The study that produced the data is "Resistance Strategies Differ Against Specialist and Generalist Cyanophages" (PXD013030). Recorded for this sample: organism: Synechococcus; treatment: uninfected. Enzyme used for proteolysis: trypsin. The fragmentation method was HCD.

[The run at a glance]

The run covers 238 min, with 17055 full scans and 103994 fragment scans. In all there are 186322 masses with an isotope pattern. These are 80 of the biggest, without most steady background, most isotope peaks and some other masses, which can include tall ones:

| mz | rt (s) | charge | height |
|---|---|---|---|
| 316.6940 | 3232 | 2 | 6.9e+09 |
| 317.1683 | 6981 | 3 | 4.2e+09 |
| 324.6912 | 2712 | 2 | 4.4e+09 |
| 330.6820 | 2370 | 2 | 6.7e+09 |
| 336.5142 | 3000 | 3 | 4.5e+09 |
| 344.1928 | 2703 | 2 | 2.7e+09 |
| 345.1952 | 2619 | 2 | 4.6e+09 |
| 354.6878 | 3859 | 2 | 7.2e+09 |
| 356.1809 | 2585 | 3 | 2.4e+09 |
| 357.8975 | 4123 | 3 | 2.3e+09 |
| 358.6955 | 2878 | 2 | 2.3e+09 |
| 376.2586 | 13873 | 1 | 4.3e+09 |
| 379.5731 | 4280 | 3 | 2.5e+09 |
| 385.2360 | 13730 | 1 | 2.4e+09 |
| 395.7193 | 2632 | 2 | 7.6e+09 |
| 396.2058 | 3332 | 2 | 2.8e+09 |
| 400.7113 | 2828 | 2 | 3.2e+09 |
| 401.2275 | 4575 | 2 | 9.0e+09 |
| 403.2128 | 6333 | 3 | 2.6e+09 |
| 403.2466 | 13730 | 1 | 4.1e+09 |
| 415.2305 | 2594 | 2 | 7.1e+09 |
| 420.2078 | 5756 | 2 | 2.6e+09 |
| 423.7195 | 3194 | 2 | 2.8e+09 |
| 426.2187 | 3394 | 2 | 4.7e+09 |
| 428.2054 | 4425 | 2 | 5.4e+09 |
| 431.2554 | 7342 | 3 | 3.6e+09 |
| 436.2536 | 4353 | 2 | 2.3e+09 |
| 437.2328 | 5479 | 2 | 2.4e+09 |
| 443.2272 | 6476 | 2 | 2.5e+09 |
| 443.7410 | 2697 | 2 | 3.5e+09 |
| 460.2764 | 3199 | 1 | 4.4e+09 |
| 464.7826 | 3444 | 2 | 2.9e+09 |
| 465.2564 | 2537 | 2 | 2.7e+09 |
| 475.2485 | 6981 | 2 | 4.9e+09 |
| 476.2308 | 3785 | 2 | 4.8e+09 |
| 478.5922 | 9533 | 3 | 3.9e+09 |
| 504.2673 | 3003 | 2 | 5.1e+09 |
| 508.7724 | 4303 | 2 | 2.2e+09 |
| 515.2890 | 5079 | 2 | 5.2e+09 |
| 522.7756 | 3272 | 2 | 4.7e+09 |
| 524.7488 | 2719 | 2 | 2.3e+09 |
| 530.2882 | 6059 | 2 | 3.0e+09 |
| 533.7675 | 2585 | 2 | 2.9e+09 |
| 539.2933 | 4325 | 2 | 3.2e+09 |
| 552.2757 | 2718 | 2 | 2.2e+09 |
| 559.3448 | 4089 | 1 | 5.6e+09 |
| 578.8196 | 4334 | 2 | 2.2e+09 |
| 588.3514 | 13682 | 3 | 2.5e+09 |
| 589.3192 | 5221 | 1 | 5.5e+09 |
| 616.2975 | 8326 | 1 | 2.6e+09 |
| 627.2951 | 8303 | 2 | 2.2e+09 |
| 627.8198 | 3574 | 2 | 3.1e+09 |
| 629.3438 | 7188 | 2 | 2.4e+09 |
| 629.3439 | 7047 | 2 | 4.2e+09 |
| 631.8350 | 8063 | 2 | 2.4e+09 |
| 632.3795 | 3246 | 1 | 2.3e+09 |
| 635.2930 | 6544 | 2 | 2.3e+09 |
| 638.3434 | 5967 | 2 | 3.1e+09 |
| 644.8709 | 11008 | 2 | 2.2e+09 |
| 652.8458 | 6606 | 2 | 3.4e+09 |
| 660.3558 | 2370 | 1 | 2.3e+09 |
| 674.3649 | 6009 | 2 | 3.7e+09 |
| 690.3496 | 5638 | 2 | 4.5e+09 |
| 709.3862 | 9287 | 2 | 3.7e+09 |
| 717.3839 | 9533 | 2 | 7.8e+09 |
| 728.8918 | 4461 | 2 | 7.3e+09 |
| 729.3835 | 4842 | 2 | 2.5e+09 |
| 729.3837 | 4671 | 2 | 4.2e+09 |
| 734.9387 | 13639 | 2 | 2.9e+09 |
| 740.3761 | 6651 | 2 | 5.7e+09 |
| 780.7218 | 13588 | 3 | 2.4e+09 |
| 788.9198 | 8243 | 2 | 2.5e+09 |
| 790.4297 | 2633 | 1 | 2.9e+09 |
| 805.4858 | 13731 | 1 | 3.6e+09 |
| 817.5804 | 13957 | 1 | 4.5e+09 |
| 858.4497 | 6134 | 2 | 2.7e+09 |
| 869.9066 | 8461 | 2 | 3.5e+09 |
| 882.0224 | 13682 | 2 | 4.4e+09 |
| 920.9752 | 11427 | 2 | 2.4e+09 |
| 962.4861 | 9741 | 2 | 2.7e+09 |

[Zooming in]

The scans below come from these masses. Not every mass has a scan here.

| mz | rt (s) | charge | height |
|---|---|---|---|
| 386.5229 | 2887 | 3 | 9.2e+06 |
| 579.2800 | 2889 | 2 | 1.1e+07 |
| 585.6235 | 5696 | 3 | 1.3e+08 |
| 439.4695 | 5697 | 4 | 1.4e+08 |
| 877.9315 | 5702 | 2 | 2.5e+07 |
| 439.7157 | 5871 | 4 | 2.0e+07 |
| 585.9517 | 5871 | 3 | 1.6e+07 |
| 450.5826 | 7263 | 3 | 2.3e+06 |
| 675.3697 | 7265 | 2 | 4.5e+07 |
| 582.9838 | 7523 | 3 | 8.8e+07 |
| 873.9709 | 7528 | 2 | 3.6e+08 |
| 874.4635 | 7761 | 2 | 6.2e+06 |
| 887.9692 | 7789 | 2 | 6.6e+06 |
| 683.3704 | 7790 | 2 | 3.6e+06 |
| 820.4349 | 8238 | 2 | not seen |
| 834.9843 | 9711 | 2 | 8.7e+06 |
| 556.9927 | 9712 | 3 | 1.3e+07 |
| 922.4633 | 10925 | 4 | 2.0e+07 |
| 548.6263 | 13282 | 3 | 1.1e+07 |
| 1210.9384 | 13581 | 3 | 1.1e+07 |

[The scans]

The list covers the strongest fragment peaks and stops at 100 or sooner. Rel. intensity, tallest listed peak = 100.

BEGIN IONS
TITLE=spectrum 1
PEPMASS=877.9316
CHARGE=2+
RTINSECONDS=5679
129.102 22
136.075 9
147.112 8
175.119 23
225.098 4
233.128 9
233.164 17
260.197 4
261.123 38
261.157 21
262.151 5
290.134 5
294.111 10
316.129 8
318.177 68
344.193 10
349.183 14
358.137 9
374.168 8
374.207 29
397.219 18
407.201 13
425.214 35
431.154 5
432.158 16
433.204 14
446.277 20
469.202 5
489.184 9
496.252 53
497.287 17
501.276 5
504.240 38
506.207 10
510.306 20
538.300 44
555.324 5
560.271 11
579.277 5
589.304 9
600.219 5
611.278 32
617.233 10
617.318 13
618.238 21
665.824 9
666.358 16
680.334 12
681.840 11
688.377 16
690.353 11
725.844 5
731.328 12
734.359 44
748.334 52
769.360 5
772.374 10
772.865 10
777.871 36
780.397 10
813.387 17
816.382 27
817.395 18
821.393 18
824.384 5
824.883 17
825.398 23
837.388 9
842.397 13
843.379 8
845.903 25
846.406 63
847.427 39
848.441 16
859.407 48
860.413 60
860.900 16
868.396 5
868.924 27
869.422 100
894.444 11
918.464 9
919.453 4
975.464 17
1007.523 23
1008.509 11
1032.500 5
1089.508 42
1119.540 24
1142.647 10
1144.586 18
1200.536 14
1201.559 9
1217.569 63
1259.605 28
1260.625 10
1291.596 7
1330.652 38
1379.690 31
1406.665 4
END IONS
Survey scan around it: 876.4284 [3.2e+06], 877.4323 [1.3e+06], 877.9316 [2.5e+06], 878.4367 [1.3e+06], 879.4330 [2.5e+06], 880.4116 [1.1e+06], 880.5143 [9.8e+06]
Call: LSSHLQNNIHDFSSR
Probability correct: 0.99
Marked peaks: y1 +R 175.119 | y2 +S 262.151 | y3 +S 349.183 | y4 +F 496.252 | y5 +D 611.278 | y6 +H 748.334 | y8 +NI 975.464 | y9 +N 1089.508 | y10 +Q 1217.569 | y11 +L 1330.652 | y11++ 665.824 | y12++ +H 734.359 | y13++ +S 777.871 | y14++ +S 821.393 | b4 425.214 | b5 +L 538.300 | b6 +Q 666.358 | b7 +N 780.397 | b8 +N 894.444 | b9 +I 1007.523 | b10 +H 1144.586 | b11 +D 1259.605 | b12 +F 1406.665 | y10-NH3 1200.536 | y12-NH3++ 725.844 | y13-NH3++ 769.360 | b4-H2O 407.201 | a4 397.219 | a5 510.306 | prec-H2O++ 868.924 | prec-NH3++ 869.422 | SH internal 225.098

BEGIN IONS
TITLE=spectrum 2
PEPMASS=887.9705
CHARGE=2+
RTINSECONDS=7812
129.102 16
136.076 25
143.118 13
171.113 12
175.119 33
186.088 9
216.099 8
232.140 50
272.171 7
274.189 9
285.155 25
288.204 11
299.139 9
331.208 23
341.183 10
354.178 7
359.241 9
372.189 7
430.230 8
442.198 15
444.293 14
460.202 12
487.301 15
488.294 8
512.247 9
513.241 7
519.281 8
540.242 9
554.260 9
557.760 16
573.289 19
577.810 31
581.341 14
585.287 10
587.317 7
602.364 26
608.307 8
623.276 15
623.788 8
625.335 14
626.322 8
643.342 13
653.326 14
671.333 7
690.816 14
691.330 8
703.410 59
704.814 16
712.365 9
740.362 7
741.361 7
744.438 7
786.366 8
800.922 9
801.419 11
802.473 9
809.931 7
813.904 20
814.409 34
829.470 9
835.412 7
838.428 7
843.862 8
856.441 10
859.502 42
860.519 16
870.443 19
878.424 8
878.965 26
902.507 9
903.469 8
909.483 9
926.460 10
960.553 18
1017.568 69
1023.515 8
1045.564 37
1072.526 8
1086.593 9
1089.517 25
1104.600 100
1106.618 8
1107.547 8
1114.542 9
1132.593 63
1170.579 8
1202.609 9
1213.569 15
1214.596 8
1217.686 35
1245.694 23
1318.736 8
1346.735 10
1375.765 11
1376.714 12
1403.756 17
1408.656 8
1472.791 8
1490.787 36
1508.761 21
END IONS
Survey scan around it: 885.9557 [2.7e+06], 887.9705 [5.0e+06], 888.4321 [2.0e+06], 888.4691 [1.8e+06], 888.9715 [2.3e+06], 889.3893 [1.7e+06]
Call: VGQSGT[Formyl]LSGTGVTGTLVGR
Probability correct: 0.80
Marked peaks: y1 +R 175.119 | y2 +G 232.140 | y3 +V 331.208 | y4 +L 444.293 | y6 +GT 602.364 | y7 +T 703.410 | y8 +V 802.473 | y9 +G 859.502 | y10 +T 960.553 | y11 +G 1017.568 | y12 +S 1104.600 | y13 +L 1217.686 | y14 +T[Formyl] 1346.735 | y15 +G 1403.756 | y16 +S 1490.787 | y17++ +Q 809.931 | y18++ +G 838.428 | b3 +VGQ 285.155 | b4 +S 372.189 | b7 +GT[Formyl]L 671.333 | b12 1072.526 | y12-H2O 1086.593 | y16-H2O 1472.791 | y17-H2O++ 800.922 | y17-NH3++ 801.419 | b4-H2O 354.178 | b6-H2O 540.242 | b7-H2O 653.326 | b8-H2O 740.362 | b14-NH3 1213.569 | a2 129.102 | a7 643.342 | prec-H2O++ 878.965 | GQ internal 186.088 | QS internal 216.099

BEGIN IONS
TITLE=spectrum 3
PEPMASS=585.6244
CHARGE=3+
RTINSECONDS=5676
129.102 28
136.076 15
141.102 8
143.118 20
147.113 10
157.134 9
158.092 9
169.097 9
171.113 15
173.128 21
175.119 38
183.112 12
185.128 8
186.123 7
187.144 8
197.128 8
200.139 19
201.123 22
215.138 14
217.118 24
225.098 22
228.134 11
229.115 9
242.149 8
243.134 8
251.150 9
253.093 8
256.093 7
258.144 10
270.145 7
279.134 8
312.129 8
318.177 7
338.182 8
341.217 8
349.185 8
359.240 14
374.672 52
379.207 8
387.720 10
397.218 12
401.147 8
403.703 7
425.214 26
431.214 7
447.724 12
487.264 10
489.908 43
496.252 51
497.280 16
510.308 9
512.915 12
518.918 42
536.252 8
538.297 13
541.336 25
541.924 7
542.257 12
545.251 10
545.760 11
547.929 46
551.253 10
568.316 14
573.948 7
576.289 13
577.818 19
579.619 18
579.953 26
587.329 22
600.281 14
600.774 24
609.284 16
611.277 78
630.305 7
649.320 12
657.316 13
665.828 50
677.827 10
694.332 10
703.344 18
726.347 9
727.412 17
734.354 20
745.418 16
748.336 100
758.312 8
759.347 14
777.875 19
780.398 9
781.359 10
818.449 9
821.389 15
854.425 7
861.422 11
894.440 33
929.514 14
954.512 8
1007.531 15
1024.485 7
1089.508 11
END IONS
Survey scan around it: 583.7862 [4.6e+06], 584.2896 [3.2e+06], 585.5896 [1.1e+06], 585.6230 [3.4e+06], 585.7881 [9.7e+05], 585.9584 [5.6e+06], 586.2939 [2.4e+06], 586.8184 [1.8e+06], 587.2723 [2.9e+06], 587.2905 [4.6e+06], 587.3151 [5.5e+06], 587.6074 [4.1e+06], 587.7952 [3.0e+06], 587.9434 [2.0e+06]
The same neutral mass as scan 1, in a different charge state and at about the same time. Shared peaks include scan 1's y4, y5, y6, y9, y11++, y12++, y13++ and y14++.
Call: LSSHLQNNIHDFSSR
Probability correct: 0.99
Marked peaks: y1 +R 175.119 | y3 +SS 349.185 | y4 +F 496.252 | y5 +D 611.277 | y6 +H 748.336 | y6++ 374.672 | y7 +I 861.422 | y7++ 431.214 | y9 +NN 1089.508 | y9++ 545.251 | y10++ +Q 609.284 | y11++ +L 665.828 | y12++ +H 734.354 | y12+++ 489.908 | y13++ +S 777.875 | y13+++ 518.918 | y14++ +S 821.389 | y14+++ 547.929 | b2 +LS 201.123 | b4 +SH 425.214 | b5 +L 538.297 | b7 +QN 780.398 | b8 +N 894.440 | b8++ 447.724 | b9 +I 1007.531 | b11++ +HD 630.305 | y1-NH3 158.092 | y9-H2O++ 536.252 | y10-H2O++ 600.281 | y10-NH3++ 600.774 | y11-NH3++ 657.316 | b2-H2O 183.112 | b3-H2O 270.145 | a2 173.128 | a4 397.218 | prec-H2O+++ 579.619 | prec-NH3+++ 579.953 | NI-CO internal 200.139 | SH internal 225.098 | NI internal 228.134 | LQ internal 242.149 | HL internal 251.150 | HD internal 253.093 | SSH internal 312.129 | SHL internal 338.182 | HLQ internal 379.207

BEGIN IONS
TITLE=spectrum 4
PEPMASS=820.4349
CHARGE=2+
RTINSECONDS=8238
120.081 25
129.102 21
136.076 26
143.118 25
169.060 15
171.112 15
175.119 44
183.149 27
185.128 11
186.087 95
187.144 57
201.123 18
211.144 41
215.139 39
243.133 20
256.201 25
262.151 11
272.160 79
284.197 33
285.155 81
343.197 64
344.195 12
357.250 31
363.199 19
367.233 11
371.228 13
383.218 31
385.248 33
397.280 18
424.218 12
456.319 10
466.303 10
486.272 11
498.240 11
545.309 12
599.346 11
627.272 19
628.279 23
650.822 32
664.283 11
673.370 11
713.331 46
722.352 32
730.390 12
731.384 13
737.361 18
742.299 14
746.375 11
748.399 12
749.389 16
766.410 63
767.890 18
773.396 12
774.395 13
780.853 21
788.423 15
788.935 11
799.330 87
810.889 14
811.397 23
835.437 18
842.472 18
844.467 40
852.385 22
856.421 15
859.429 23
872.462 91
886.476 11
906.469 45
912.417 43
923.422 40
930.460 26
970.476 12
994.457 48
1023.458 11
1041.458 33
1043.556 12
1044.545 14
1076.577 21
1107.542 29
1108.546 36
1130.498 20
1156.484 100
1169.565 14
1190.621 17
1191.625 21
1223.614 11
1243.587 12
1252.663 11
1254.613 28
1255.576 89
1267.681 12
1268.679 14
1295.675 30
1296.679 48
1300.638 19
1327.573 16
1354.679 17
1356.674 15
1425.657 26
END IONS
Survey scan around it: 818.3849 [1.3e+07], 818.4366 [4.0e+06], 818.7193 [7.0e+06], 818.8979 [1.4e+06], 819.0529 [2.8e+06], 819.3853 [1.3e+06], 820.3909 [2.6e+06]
Call: [Carbamidomethyl]-LLLIC[Carbamidomethyl]NPNNPTGTR
Probability correct: 0.40
Marked peaks: y1 +R 175.119 | y8 856.421 | y9 +N 970.476 | y10 +C[Carbamidomethyl] 1130.498 | y11 +I 1243.587 | y12 +L 1356.674 | b1 +[Carbamidomethyl]-L 171.112 | b2 +L 284.197 | b3 +L 397.280 | a1 143.118 | a2 256.201

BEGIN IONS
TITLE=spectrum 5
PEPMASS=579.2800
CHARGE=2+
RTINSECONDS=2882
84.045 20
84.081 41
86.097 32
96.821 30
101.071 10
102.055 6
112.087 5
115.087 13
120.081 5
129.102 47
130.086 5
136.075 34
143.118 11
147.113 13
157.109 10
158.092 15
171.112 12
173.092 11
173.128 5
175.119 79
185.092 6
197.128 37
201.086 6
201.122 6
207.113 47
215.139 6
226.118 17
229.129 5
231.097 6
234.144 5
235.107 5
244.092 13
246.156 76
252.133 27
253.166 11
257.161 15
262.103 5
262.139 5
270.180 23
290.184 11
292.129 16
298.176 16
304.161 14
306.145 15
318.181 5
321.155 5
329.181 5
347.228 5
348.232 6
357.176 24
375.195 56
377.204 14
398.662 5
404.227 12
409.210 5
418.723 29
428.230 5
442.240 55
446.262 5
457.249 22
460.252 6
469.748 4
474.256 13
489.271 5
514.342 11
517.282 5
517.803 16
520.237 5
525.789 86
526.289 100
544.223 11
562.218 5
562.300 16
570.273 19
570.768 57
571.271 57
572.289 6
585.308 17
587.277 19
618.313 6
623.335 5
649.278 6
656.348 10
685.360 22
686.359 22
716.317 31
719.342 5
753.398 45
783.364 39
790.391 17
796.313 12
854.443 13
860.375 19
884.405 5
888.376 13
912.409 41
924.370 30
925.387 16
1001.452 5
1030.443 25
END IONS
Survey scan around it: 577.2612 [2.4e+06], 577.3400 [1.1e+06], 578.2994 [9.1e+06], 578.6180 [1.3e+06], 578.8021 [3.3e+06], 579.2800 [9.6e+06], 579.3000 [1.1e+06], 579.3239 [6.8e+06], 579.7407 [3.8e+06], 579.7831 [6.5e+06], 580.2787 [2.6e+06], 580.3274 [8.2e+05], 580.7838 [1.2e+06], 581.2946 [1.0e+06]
Call: RLGDEPDEAR
Probability correct: 0.99
Marked peaks: y1 +R 175.119 | y2 +A 246.156 | y3 +E 375.195 | y5 +PD 587.277 | y6 +E 716.317 | y8 +GD 888.376 | y9 +L 1001.452 | b4 442.240 | b7 +EPD 783.364 | b8 +E 912.409 | y1-H2O 157.109 | y1-NH3 158.092 | y2-NH3 229.129 | b2-NH3 253.166 | a8 884.405 | prec-H2O++ 570.273 | prec-NH3++ 570.768 | imm. E-H2O 84.045 | imm. L/I 86.097 | imm. E 102.055 | imm. R-NH3 112.087 | prec-NH3++ M+1 571.271
Probably mixed in: AYGAM[Oxidation]EESER (2+, m/z 579.74): b2 235.107 | b3 292.129 | y2 304.161 | y4 520.237 | y5 649.278 | y6 796.313 | y8 924.370

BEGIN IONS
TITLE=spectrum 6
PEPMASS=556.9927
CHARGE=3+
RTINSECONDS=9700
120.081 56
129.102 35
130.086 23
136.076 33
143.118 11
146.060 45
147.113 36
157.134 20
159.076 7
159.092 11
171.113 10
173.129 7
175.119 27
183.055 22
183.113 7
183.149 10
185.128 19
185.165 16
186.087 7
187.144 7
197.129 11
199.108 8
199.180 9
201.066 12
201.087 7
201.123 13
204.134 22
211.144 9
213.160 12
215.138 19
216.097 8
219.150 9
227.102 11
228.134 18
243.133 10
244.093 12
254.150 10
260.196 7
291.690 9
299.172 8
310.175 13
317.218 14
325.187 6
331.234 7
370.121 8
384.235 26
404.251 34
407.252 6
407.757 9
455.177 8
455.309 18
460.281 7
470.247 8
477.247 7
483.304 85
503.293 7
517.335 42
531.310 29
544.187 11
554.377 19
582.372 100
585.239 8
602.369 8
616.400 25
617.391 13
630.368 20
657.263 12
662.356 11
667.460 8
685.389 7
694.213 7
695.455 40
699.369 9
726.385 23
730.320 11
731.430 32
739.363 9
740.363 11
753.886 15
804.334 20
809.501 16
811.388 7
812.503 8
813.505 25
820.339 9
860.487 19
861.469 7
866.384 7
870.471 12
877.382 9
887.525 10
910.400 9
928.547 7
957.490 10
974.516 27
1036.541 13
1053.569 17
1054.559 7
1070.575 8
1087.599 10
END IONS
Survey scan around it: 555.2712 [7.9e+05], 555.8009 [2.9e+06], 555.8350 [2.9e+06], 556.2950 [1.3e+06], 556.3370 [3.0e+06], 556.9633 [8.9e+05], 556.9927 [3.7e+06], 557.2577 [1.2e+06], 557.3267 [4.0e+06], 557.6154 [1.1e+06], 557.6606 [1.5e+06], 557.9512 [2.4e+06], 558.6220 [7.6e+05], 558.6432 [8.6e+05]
Call: RVQVVLNEDVLSLGK
Probability correct: 0.99
Marked peaks: y1 +K 147.113 | y2 +G 204.134 | y3 +L 317.218 | y4 +S 404.251 | y5 +L 517.335 | y6 +V 616.400 | y7 +D 731.430 | y9 +NE 974.516 | y10 +L 1087.599 | b3 +RVQ 384.235 | b4 +V 483.304 | b5 +V 582.372 | b5++ 291.690 | b6 +L 695.455 | b7 +N 809.501 | b9 +ED 1053.569 | y1-H2O 129.102 | y1-NH3 130.086 | y9-NH3 957.490 | y10-NH3 1070.575 | b2-NH3++ 120.081 | b9-NH3 1036.541 | a4 455.309 | a5 554.377 | a6 667.460 | LG-CO internal 143.118 | LG internal 171.113 | LS-CO internal 173.129 | LS-H2O internal 183.113 | VL-CO internal 185.165 | LS internal 201.123 | VL internal 213.160 | NE-CO internal 216.097 | VQ internal 228.134 | NE internal 244.093

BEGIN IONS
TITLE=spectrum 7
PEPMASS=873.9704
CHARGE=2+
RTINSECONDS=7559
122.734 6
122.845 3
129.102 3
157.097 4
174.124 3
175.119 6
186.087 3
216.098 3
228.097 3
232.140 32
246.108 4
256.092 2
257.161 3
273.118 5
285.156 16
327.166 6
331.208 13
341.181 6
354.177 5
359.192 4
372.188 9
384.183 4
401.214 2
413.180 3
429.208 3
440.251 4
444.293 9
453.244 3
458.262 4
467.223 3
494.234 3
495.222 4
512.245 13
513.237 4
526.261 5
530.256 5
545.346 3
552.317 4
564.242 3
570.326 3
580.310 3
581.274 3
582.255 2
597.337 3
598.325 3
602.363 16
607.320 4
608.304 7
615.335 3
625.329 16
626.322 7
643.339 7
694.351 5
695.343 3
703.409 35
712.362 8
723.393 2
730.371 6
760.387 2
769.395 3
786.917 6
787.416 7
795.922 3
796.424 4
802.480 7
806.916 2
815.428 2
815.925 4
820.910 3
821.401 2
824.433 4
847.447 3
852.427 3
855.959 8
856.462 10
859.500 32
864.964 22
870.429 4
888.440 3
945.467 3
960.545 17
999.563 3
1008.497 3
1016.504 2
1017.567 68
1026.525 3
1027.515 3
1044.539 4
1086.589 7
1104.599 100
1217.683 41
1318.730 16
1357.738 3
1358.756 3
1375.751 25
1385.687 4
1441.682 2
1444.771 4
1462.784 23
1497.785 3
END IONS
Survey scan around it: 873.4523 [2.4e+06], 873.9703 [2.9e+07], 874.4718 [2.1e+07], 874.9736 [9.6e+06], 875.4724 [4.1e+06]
Call: VGQSGTLSGTGVTGTLVGR
Probability correct: 0.99
Marked peaks: y1 +R 175.119 | y2 +G 232.140 | y3 +V 331.208 | y4 +L 444.293 | y6 +GT 602.363 | y7 +T 703.409 | y8 +V 802.480 | y9 +G 859.500 | y10 +T 960.545 | y11 +G 1017.567 | y12 +S 1104.599 | y13 +L 1217.683 | y14 +T 1318.730 | y15 +G 1375.751 | y16 +S 1462.784 | y17++ +Q 795.922 | y18++ +G 824.433 | b2 +VG 157.097 | b3 +Q 285.156 | b4 +S 372.188 | b5 +G 429.208 | b6 +T 530.256 | b7 +L 643.339 | b8 +S 730.371 | b10 +GT 888.440 | b11 +G 945.467 | b12 +V 1044.539 | y11-H2O 999.563 | y12-H2O 1086.589 | y15-H2O 1357.738 | y16-H2O 1444.771 | y17-H2O++ 786.917 | y17-NH3++ 787.416 | y18-H2O++ 815.428 | y18-NH3++ 815.925 | b4-H2O 354.177 | b6-H2O 512.245 | b7-H2O 625.329 | b8-H2O 712.362 | b10-H2O 870.429 | b12-H2O 1026.525 | b17-H2O 1497.785 | a2 129.102 | a3 257.161 | a5 401.214 | prec-H2O++ 864.964 | GQ internal 186.087 | QS internal 216.098 | SGT-H2O internal 228.097 | SGT internal 246.108 | GQS internal 273.118 | SGTL internal 359.192 | y17++ M+1 796.424

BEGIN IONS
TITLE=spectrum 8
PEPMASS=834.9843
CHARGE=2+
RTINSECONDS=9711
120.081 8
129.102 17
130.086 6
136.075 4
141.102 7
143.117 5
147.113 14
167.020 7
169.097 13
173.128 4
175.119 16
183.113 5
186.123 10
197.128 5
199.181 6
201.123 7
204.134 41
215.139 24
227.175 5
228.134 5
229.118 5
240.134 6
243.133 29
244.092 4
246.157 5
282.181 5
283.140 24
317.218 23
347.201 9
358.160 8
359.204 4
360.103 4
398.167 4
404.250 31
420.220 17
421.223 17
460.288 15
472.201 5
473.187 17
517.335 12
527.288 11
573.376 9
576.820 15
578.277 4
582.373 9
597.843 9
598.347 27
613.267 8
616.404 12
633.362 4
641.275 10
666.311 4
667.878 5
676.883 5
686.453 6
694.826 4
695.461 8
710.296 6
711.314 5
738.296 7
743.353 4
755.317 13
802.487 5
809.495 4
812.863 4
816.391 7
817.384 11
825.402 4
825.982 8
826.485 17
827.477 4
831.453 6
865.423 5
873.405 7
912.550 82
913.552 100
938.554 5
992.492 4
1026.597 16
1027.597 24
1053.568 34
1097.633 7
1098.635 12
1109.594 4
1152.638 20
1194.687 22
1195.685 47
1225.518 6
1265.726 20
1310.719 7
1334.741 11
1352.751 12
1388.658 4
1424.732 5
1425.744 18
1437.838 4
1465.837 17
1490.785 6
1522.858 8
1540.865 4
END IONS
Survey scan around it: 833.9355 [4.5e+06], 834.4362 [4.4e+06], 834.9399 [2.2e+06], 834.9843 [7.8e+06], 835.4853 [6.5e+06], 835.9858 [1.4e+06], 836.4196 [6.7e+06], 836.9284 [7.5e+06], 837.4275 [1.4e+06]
The same neutral mass as scan 6, in a different charge state and at about the same time. The peaks in common include scan 6's b7, b9, y1, y2, y3, y4, y5 and y6.
Call: RVQVVLNEDVLSLGK
Probability correct: 0.99
Marked peaks: y1 +K 147.113 | y2 +G 204.134 | y3 +L 317.218 | y4 +S 404.250 | y5 +L 517.335 | y6 +V 616.404 | b5 582.373 | b6 +L 695.461 | b7 +N 809.495 | b9 +ED 1053.568 | b9++ 527.288 | b10 +V 1152.638 | b10++ 576.820 | b11 +L 1265.726 | b11++ 633.362 | b12 +S 1352.751 | b12++ 676.883 | b13 +L 1465.837 | b14 +G 1522.858 | y1-H2O 129.102 | y1-NH3 130.086 | y2-H2O 186.123 | b12-H2O 1334.741 | b12-H2O++ 667.878 | a13 1437.838 | prec-H2O++ 825.982 | LNED internal 472.201
Probably mixed in: LEDDPANPELILTAR (2+, m/z 833.93): y1 175.119 | b2 243.133 | y2 246.157 | y3 347.201 | b3 358.160 | y4 460.288 | b4 473.187 | y5 573.376 | b6 641.275 | y6 686.453 | b7 755.317 | y8 912.550 | y9 1026.597 | y10 1097.633 | y11 1194.687 | y13 1424.732

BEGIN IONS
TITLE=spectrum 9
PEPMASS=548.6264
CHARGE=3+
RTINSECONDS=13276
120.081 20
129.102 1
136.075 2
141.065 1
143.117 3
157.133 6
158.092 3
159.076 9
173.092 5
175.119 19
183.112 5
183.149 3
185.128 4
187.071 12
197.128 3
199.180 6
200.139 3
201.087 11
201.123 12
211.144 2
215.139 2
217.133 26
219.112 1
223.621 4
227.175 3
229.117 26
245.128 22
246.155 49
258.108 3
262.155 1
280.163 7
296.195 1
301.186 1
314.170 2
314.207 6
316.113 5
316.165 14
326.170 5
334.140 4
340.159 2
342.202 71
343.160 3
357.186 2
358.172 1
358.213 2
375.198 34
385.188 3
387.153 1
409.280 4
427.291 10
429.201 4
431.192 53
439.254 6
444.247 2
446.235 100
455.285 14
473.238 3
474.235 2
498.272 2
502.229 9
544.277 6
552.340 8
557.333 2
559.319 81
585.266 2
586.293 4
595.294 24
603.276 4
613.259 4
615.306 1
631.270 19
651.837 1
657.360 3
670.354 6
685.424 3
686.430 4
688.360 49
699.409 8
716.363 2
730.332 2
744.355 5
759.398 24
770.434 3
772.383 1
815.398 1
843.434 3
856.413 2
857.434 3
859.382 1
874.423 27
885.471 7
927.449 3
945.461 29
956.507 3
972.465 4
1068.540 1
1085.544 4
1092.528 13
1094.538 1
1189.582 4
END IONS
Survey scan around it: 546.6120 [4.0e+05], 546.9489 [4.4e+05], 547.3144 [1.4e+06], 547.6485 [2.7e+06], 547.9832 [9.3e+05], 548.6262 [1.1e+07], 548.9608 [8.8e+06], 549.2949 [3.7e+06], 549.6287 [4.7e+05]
Call: LDLLPFADAELAEAR
Probability correct: 0.99
Marked peaks: y1 +R 175.119 | y2 +A 246.155 | y3 +E 375.198 | y4 +A 446.235 | y4++ 223.621 | y5 +L 559.319 | y5++ 280.163 | y6 +E 688.360 | y7 +A 759.398 | y8 +D 874.423 | y9 +A 945.461 | y9++ 473.238 | y10 +F 1092.528 | y11 +P 1189.582 | y11++ 595.294 | y12++ +L 651.837 | b2 +LD 229.117 | b3 +L 342.202 | b4 +L 455.285 | b5 +P 552.340 | b6 +F 699.409 | b8 +AD 885.471 | b9 +A 956.507 | b10 +E 1085.544 | y1-NH3 158.092 | y3-H2O 357.186 | y3-NH3 358.172 | y6-H2O 670.354 | y8-H2O 856.413 | y9-H2O 927.449 | y11-H2O++ 586.293 | a2 201.123 | a3 314.207 | a4 427.291 | LA-CO internal 157.133 | AD-CO internal 159.076 | AE-CO internal 173.092 | LP-CO internal 183.149 | LA internal 185.128 | AD internal 187.071 | LL-CO internal 199.180 | AE internal 201.087 | LP internal 211.144 | PF-CO internal 217.133 | FA internal 219.112 | LL internal 227.175 | PF internal 245.128 | ADA internal 258.108 | AEL internal 314.170 | DAE internal 316.113 | PFA internal 316.165 | FAD internal 334.140 | LPF internal 358.213 | ADAE internal 387.153 | PFAD internal 431.192 | DLLP internal 439.254 | PFADA internal 502.229 | PFADAE internal 631.270 | imm. F 120.081

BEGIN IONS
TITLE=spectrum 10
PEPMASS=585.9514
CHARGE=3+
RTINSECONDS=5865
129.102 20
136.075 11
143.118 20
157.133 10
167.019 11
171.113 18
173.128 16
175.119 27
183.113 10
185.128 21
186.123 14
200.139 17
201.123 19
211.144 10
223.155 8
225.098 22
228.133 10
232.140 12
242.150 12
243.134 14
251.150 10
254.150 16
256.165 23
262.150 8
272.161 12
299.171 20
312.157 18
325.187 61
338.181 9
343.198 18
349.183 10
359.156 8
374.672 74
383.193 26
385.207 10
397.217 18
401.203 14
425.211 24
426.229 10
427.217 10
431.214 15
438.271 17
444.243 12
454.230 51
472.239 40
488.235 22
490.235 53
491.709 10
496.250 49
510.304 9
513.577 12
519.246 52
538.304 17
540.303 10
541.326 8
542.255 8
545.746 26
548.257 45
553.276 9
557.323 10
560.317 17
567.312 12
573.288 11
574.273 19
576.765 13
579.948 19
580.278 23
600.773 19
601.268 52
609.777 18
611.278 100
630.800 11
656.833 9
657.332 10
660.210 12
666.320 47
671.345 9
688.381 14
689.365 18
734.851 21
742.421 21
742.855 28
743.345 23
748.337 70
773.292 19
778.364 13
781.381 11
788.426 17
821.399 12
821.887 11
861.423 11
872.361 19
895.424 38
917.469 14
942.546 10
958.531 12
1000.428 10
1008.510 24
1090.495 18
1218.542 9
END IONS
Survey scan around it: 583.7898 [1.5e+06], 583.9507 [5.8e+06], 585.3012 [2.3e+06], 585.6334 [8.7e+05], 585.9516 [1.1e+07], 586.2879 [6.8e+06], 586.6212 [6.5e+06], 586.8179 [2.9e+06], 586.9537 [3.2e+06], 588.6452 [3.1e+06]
Against scan 3, this peptide measures about 0.98 Da heavier. Recurring here: that scan's y1, y3, y4, y5, y6, y6++, y7 and y7++. Moved by the same mass, divided by the ion's charge: that scan's b7 to 781.381, b8 to 895.424, b9 to 1008.510, b11++ to 630.800, y9 to 1090.495.
Call: LSSHLQN[Deamidated]NIHDFSSR
Probability correct: 0.98
Marked peaks: y1 +R 175.119 | y2 +S 262.150 | y3 +S 349.183 | y4 +F 496.250 | y5 +D 611.278 | y6 +H 748.337 | y6++ 374.672 | y7 +I 861.423 | y7++ 431.214 | y8++ +N 488.235 | y9 +N[Deamidated] 1090.495 | y9++ 545.746 | y10 +Q 1218.542 | y10++ 609.777 | y11++ +L 666.320 | y12++ +H 734.851 | y12+++ 490.235 | y13++ +S 778.364 | y13+++ 519.246 | y14++ +S 821.887 | y14+++ 548.257 | b2 +LS 201.123 | b4 +SH 425.211 | b5 +L 538.304 | b7 +QN[Deamidated] 781.381 | b8 +N 895.424 | b9 +I 1008.510 | b10++ +H 573.288 | b11++ +D 630.800 | y10-H2O++ 600.773 | y10-NH3++ 601.268 | b2-H2O 183.113 | a2 173.128 | a4 397.217 | a5 510.304 | prec-H2O+++ 579.948 | prec-NH3+++ 580.278 | NI-CO internal 200.139 | HL-CO internal 223.155 | SH internal 225.098 | NI internal 228.133 | LQ internal 242.150 | HL internal 251.150 | SHL internal 338.181

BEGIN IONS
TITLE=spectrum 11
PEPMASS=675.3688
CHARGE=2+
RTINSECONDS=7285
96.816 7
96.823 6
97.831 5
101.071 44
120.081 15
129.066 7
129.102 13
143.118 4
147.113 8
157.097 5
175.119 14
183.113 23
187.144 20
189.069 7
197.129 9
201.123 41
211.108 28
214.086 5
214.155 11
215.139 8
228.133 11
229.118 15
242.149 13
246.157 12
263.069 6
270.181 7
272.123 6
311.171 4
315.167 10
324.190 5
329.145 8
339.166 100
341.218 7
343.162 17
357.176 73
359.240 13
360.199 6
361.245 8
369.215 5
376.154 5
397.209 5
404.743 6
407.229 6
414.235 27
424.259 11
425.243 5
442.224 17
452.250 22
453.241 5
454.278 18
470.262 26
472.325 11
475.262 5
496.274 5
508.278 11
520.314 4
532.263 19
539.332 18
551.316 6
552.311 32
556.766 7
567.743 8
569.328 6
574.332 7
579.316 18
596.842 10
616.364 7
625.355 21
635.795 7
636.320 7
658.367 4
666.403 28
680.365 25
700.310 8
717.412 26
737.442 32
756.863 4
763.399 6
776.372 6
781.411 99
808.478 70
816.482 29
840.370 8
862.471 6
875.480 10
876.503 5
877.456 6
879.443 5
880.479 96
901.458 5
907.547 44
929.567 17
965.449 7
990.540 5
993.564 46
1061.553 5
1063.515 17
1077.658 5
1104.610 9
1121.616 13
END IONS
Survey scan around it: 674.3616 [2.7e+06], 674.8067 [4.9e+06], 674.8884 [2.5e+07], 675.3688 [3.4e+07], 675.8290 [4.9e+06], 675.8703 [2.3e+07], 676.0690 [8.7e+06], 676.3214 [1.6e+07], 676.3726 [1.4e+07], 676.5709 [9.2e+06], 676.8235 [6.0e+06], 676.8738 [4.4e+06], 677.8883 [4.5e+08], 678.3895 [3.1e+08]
Call: EVQIVTTAM[Oxidation]TLK
Probability correct: 0.99
Marked peaks: y1 +K 147.113 | y3 +TL 361.245 | y4 +M[Oxidation] 508.278 | y5 +A 579.316 | y6 +T 680.365 | y7 +T 781.411 | y8 +V 880.479 | y9 +I 993.564 | y10 +Q 1121.616 | b2 +EV 229.118 | b3 +Q 357.176 | b4 +I 470.262 | b5 +V 569.328 | y1-H2O 129.102 | y6-CH4SO 616.364 | y7-CH4SO 717.412 | y7-H2O 763.399 | y8-CH4SO 816.482 | y8-H2O 862.471 | y9-CH4SO 929.567 | b2-H2O 211.108 | b3-H2O 339.166 | b4-H2O 452.250 | b5-H2O 551.316 | a2 201.123 | TL-CO internal 187.144 | TL-H2O internal 197.129 | QI-CO internal 214.155 | TL internal 215.139 | VQ internal 228.133 | QI internal 242.149 | VQI internal 341.218 | imm. Q 101.071

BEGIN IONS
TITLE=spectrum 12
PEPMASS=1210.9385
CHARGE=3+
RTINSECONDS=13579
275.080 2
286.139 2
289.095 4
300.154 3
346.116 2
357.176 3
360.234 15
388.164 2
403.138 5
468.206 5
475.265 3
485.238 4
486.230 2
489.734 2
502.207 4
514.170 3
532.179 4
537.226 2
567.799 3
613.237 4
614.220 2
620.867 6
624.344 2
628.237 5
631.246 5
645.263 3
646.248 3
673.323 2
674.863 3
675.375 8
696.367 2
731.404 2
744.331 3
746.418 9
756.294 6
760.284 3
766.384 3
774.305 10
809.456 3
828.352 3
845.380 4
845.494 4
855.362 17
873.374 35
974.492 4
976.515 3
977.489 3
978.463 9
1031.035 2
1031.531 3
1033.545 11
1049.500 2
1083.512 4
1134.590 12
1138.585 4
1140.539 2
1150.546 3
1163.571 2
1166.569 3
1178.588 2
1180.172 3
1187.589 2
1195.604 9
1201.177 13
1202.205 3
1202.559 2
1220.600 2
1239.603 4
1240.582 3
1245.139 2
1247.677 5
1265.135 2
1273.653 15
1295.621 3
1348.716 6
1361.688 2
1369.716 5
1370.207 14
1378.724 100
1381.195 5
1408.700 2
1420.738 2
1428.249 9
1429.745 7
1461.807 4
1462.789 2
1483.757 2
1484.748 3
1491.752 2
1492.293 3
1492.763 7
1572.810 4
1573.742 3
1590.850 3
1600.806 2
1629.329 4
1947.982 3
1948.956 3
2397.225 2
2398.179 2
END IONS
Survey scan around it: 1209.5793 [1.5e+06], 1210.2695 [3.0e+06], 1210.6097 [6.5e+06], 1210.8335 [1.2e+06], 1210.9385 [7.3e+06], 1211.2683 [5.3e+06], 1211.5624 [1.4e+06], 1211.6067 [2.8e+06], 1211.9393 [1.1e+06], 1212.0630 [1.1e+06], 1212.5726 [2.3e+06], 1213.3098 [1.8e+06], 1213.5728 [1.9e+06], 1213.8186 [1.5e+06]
Call: ELEGGC[Carbamidomethyl]QVPIGVNSQINNEELTLTGMVASLDGKR isolated at M+2
Probability correct: 0.99
Marked peaks: y3 +GKR 360.234 | y4 +D 475.265 | y6 +SL 675.375 | y7 +A 746.418 | y8 +V 845.494 | y9 +M 976.515 | y10 +G 1033.545 | y11 +T 1134.590 | y11++ 567.799 | y12 +L 1247.677 | y12++ 624.344 | y13 +T 1348.716 | y13++ 674.863 | y14 +L 1461.807 | y14++ 731.404 | y15 +E 1590.850 | y18 +NNE 1947.982 | y18++ 974.492 | y19++ +I 1031.035 | y21++ +SQ 1138.585 | y22++ +N 1195.604 | y23++ +V 1245.139 | y24++ +G 1273.653 | y26++ +PI 1378.724 | y27++ +V 1428.249 | y28++ +Q 1492.293 | y30++ +GC[Carbamidomethyl] 1600.806 | y31++ +G 1629.329 | b6 646.248 | b7 +Q 774.305 | b8 +V 873.374 | b10 +PI 1083.512 | b11 +G 1140.539 | b12 +V 1239.603 | y24-NH3++ 1265.135 | y26-H2O++ 1369.716 | y26-NH3++ 1370.207 | y28-NH3++ 1483.757 | b5-H2O 468.206 | b6-H2O 628.237 | b7-H2O 756.294 | b8-H2O 855.362 | a8 845.380 | GGC[Carbamidomethyl] internal 275.080 | LDG internal 286.139 | C[Carbamidomethyl]Q internal 289.095 | LEG internal 300.154 | GC[Carbamidomethyl]Q internal 346.116 | LEGG internal 357.176 | C[Carbamidomethyl]QV internal 388.164 | GGC[Carbamidomethyl]Q internal 403.138 | y19++ M+1 1031.531

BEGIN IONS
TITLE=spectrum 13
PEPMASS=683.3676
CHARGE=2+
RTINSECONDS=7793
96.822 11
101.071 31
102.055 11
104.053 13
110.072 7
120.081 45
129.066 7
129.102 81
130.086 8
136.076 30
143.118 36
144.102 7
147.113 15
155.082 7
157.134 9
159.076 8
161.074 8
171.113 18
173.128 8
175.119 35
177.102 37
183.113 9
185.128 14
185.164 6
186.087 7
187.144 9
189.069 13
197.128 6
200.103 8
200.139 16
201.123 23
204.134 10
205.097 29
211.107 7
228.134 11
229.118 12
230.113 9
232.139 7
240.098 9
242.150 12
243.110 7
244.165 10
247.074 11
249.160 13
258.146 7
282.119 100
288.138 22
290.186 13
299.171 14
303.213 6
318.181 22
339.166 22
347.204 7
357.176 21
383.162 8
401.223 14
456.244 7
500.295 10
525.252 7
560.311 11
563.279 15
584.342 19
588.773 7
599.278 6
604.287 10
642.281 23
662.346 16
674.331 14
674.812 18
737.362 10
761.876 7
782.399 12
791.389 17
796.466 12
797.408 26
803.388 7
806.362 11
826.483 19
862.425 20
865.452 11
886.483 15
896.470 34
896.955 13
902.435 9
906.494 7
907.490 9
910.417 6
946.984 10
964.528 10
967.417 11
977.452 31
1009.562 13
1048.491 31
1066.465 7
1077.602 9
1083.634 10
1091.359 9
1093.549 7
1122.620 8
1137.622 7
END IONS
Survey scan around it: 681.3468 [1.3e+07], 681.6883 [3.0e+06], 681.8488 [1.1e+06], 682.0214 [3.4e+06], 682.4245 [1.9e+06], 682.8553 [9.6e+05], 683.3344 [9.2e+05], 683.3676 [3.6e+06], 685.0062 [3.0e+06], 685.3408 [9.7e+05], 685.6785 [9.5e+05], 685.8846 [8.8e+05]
Call: EVQIVTTAM[Dioxidation]TLK
Probability correct: 0.40
Marked peaks: y1 +K 147.113 | y7 797.408 | y8 +V 896.470 | y9 +I 1009.562 | y10 +Q 1137.622 | b2 +EV 229.118 | b3 +Q 357.176 | y1-H2O 129.102 | y1-NH3 130.086 | y10-H2O++ 560.311 | b2-H2O 211.107 | b3-H2O 339.166 | a1 102.055 | a2 201.123 | imm. Q 101.071 | imm. M 104.053

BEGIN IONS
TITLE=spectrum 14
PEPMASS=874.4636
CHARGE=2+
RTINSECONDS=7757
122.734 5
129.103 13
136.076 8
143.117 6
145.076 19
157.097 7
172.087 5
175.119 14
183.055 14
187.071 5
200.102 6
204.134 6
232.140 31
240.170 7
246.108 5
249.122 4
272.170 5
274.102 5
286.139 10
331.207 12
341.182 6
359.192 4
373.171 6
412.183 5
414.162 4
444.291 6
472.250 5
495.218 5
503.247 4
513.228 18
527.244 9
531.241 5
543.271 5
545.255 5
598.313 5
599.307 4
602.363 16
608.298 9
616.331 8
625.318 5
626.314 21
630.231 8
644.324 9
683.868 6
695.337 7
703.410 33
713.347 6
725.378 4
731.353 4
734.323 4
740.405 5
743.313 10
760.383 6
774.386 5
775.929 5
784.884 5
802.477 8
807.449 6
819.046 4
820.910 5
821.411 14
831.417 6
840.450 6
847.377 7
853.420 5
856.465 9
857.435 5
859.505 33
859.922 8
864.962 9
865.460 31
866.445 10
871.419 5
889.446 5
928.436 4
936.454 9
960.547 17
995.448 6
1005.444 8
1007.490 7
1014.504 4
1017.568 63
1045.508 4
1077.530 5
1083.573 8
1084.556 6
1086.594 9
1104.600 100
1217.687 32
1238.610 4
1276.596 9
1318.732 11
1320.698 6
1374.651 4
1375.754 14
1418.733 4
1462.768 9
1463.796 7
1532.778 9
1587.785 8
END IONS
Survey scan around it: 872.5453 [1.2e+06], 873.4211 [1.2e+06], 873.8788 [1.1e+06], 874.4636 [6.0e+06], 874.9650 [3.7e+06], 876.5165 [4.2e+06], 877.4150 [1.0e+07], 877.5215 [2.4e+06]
Against scan 7, this peptide measures about 0.99 Da heavier. The peaks in common include that scan's y8, y9, y10, y11, y12, y13, y14 and y15. Shifted by that mass: that scan's b3 to 286.139, b4 to 373.171, b6 to 531.241, b7 to 644.324, b8 to 731.353.
Call: VGQ[Deamidated]SGTLSGTGVTGTLVGR
Probability correct: 0.98
Marked peaks: y1 +R 175.119 | y2 +G 232.140 | y3 +V 331.207 | y4 +L 444.291 | y6 +GT 602.363 | y7 +T 703.410 | y8 +V 802.477 | y9 +G 859.505 | y10 +T 960.547 | y11 +G 1017.568 | y12 +S 1104.600 | y13 +L 1217.687 | y14 +T 1318.732 | y15 +G 1375.754 | b2 +VG 157.097 | b3 +Q[Deamidated] 286.139 | b4 +S 373.171 | b6 +GT 531.241 | b7 +L 644.324 | b8 +S 731.353 | b12 1045.508 | y12-H2O 1086.594 | b5-H2O 412.183 | b6-H2O 513.228 | b7-H2O 626.314 | b8-H2O 713.347 | b10-H2O 871.419 | b11-H2O 928.436 | a2 129.103 | a6 503.247 | a7 616.331 | prec-H2O++ 865.460 | GQ[Deamidated] internal 187.071 | SGT internal 246.108 | GQ[Deamidated]S internal 274.102 | SGTL internal 359.192

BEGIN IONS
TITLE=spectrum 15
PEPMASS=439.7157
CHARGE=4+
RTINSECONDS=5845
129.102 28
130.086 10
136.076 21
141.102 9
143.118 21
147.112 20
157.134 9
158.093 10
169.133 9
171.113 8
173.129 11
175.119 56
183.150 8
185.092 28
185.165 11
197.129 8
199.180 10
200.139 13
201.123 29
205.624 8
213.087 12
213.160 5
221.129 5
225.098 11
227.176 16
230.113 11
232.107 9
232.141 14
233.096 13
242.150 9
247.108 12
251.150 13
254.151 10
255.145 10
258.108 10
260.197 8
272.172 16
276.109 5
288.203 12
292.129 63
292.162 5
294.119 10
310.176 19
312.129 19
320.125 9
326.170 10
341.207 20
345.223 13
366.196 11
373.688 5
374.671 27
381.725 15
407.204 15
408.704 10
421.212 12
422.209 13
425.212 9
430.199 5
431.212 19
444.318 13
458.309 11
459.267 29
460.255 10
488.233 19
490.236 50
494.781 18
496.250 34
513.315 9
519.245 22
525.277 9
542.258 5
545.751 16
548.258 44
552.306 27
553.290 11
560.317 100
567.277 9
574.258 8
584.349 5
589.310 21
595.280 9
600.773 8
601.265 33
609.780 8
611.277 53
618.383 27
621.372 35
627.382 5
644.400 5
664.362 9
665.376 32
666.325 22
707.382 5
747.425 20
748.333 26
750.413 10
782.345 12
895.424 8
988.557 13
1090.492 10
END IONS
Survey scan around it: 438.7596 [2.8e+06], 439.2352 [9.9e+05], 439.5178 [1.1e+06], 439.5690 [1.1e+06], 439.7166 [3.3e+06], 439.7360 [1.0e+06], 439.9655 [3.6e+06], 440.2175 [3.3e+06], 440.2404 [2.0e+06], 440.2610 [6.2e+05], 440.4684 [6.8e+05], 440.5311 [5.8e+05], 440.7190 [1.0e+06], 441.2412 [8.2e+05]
Same neutral mass as scan 10, in a different charge state and at about the same time. Recurring here: that scan's y8++, y9, y9++, y10++, y11++, y12+++, y13+++ and y14+++.
Call: LSSHLQN[Deamidated]NIHDFSSR
Probability correct: 0.85
Also possible: LSSHLQNN[Deamidated]IHDFSSR [0.10]
Same sequence; the site is what is uncertain.
Marked peaks, taking the likeliest candidate: y1 +R 175.119 | y4 +FSS 496.250 | y5 +D 611.277 | y6 +H 748.333 | y6++ 374.671 | y7++ +I 431.212 | y8++ +N 488.233 | y9 +N[Deamidated] 1090.492 | y9++ 545.751 | y10++ +Q 609.780 | y11++ +L 666.325 | y12+++ +H 490.236 | y13+++ +S 519.245 | y14+++ +S 548.258 | b2 +LS 201.123 | b4 +SH 425.212 | b8 895.424 | y1-NH3 158.093 | y7-H2O++ 422.209 | y10-H2O++ 600.773 | y10-NH3++ 601.265 | b4-H2O 407.204 | a2 173.129 | SSH-H2O internal 294.119 | SSH internal 312.129

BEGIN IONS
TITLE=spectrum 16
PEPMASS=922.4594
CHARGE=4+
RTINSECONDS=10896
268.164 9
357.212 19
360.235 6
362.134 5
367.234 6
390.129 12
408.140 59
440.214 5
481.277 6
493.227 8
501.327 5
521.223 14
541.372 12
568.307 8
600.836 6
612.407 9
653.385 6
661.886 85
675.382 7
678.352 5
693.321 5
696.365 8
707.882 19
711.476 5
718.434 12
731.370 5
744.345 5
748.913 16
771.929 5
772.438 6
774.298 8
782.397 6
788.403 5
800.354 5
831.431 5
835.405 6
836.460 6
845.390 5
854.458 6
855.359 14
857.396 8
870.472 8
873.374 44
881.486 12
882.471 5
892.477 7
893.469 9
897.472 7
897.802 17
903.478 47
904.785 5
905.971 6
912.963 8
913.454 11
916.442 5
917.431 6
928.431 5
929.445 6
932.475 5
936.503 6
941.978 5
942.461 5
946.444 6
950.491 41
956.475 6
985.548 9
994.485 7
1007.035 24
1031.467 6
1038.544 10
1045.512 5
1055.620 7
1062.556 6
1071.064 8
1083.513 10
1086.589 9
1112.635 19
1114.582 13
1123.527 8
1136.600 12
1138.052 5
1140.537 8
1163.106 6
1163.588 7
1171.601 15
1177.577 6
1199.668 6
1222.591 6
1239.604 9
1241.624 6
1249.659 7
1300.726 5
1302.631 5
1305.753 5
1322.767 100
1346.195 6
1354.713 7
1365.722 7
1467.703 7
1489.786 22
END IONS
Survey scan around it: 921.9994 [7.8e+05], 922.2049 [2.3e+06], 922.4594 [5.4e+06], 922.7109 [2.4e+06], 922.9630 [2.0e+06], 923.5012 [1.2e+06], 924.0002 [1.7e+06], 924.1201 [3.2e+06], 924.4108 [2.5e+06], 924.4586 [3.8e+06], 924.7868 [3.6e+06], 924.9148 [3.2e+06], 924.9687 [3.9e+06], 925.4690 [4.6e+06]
Call: no confident match

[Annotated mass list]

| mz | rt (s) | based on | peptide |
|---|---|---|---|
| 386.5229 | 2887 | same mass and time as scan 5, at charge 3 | RLGDEPDEAR |
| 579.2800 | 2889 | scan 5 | RLGDEPDEAR |
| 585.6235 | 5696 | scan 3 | LSSHLQNNIHDFSSR |
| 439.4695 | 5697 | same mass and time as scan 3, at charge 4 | LSSHLQNNIHDFSSR |
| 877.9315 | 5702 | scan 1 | LSSHLQNNIHDFSSR |
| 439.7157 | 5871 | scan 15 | LSSHLQN[Deamidated]NIHDFSSR (site uncertain) |
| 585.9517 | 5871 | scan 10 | LSSHLQN[Deamidated]NIHDFSSR |
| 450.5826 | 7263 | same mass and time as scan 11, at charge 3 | EVQIVTTAM[Oxidation]TLK |
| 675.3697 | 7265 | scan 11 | EVQIVTTAM[Oxidation]TLK |
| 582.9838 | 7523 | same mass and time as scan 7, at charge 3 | VGQSGTLSGTGVTGTLVGR |
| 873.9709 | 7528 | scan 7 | VGQSGTLSGTGVTGTLVGR |
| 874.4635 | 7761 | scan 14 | VGQ[Deamidated]SGTLSGTGVTGTLVGR |
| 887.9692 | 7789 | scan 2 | VGQSGT[Formyl]LSGTGVTGTLVGR (uncertain) |
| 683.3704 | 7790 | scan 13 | EVQIVTTAM[Dioxidation]TLK (only a guess) |
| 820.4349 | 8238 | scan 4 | [Carbamidomethyl]-LLLIC[Carbamidomethyl]NPNNPTGTR (only a guess) |
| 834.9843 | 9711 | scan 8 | RVQVVLNEDVLSLGK |
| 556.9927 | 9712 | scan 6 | RVQVVLNEDVLSLGK |
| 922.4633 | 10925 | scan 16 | unknown |
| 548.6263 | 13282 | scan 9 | LDLLPFADAELAEAR |
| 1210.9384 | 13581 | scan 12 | ELEGGC[Carbamidomethyl]QVPIGVNSQINNEELTLTGMVASLDGKR isolated at M+2 |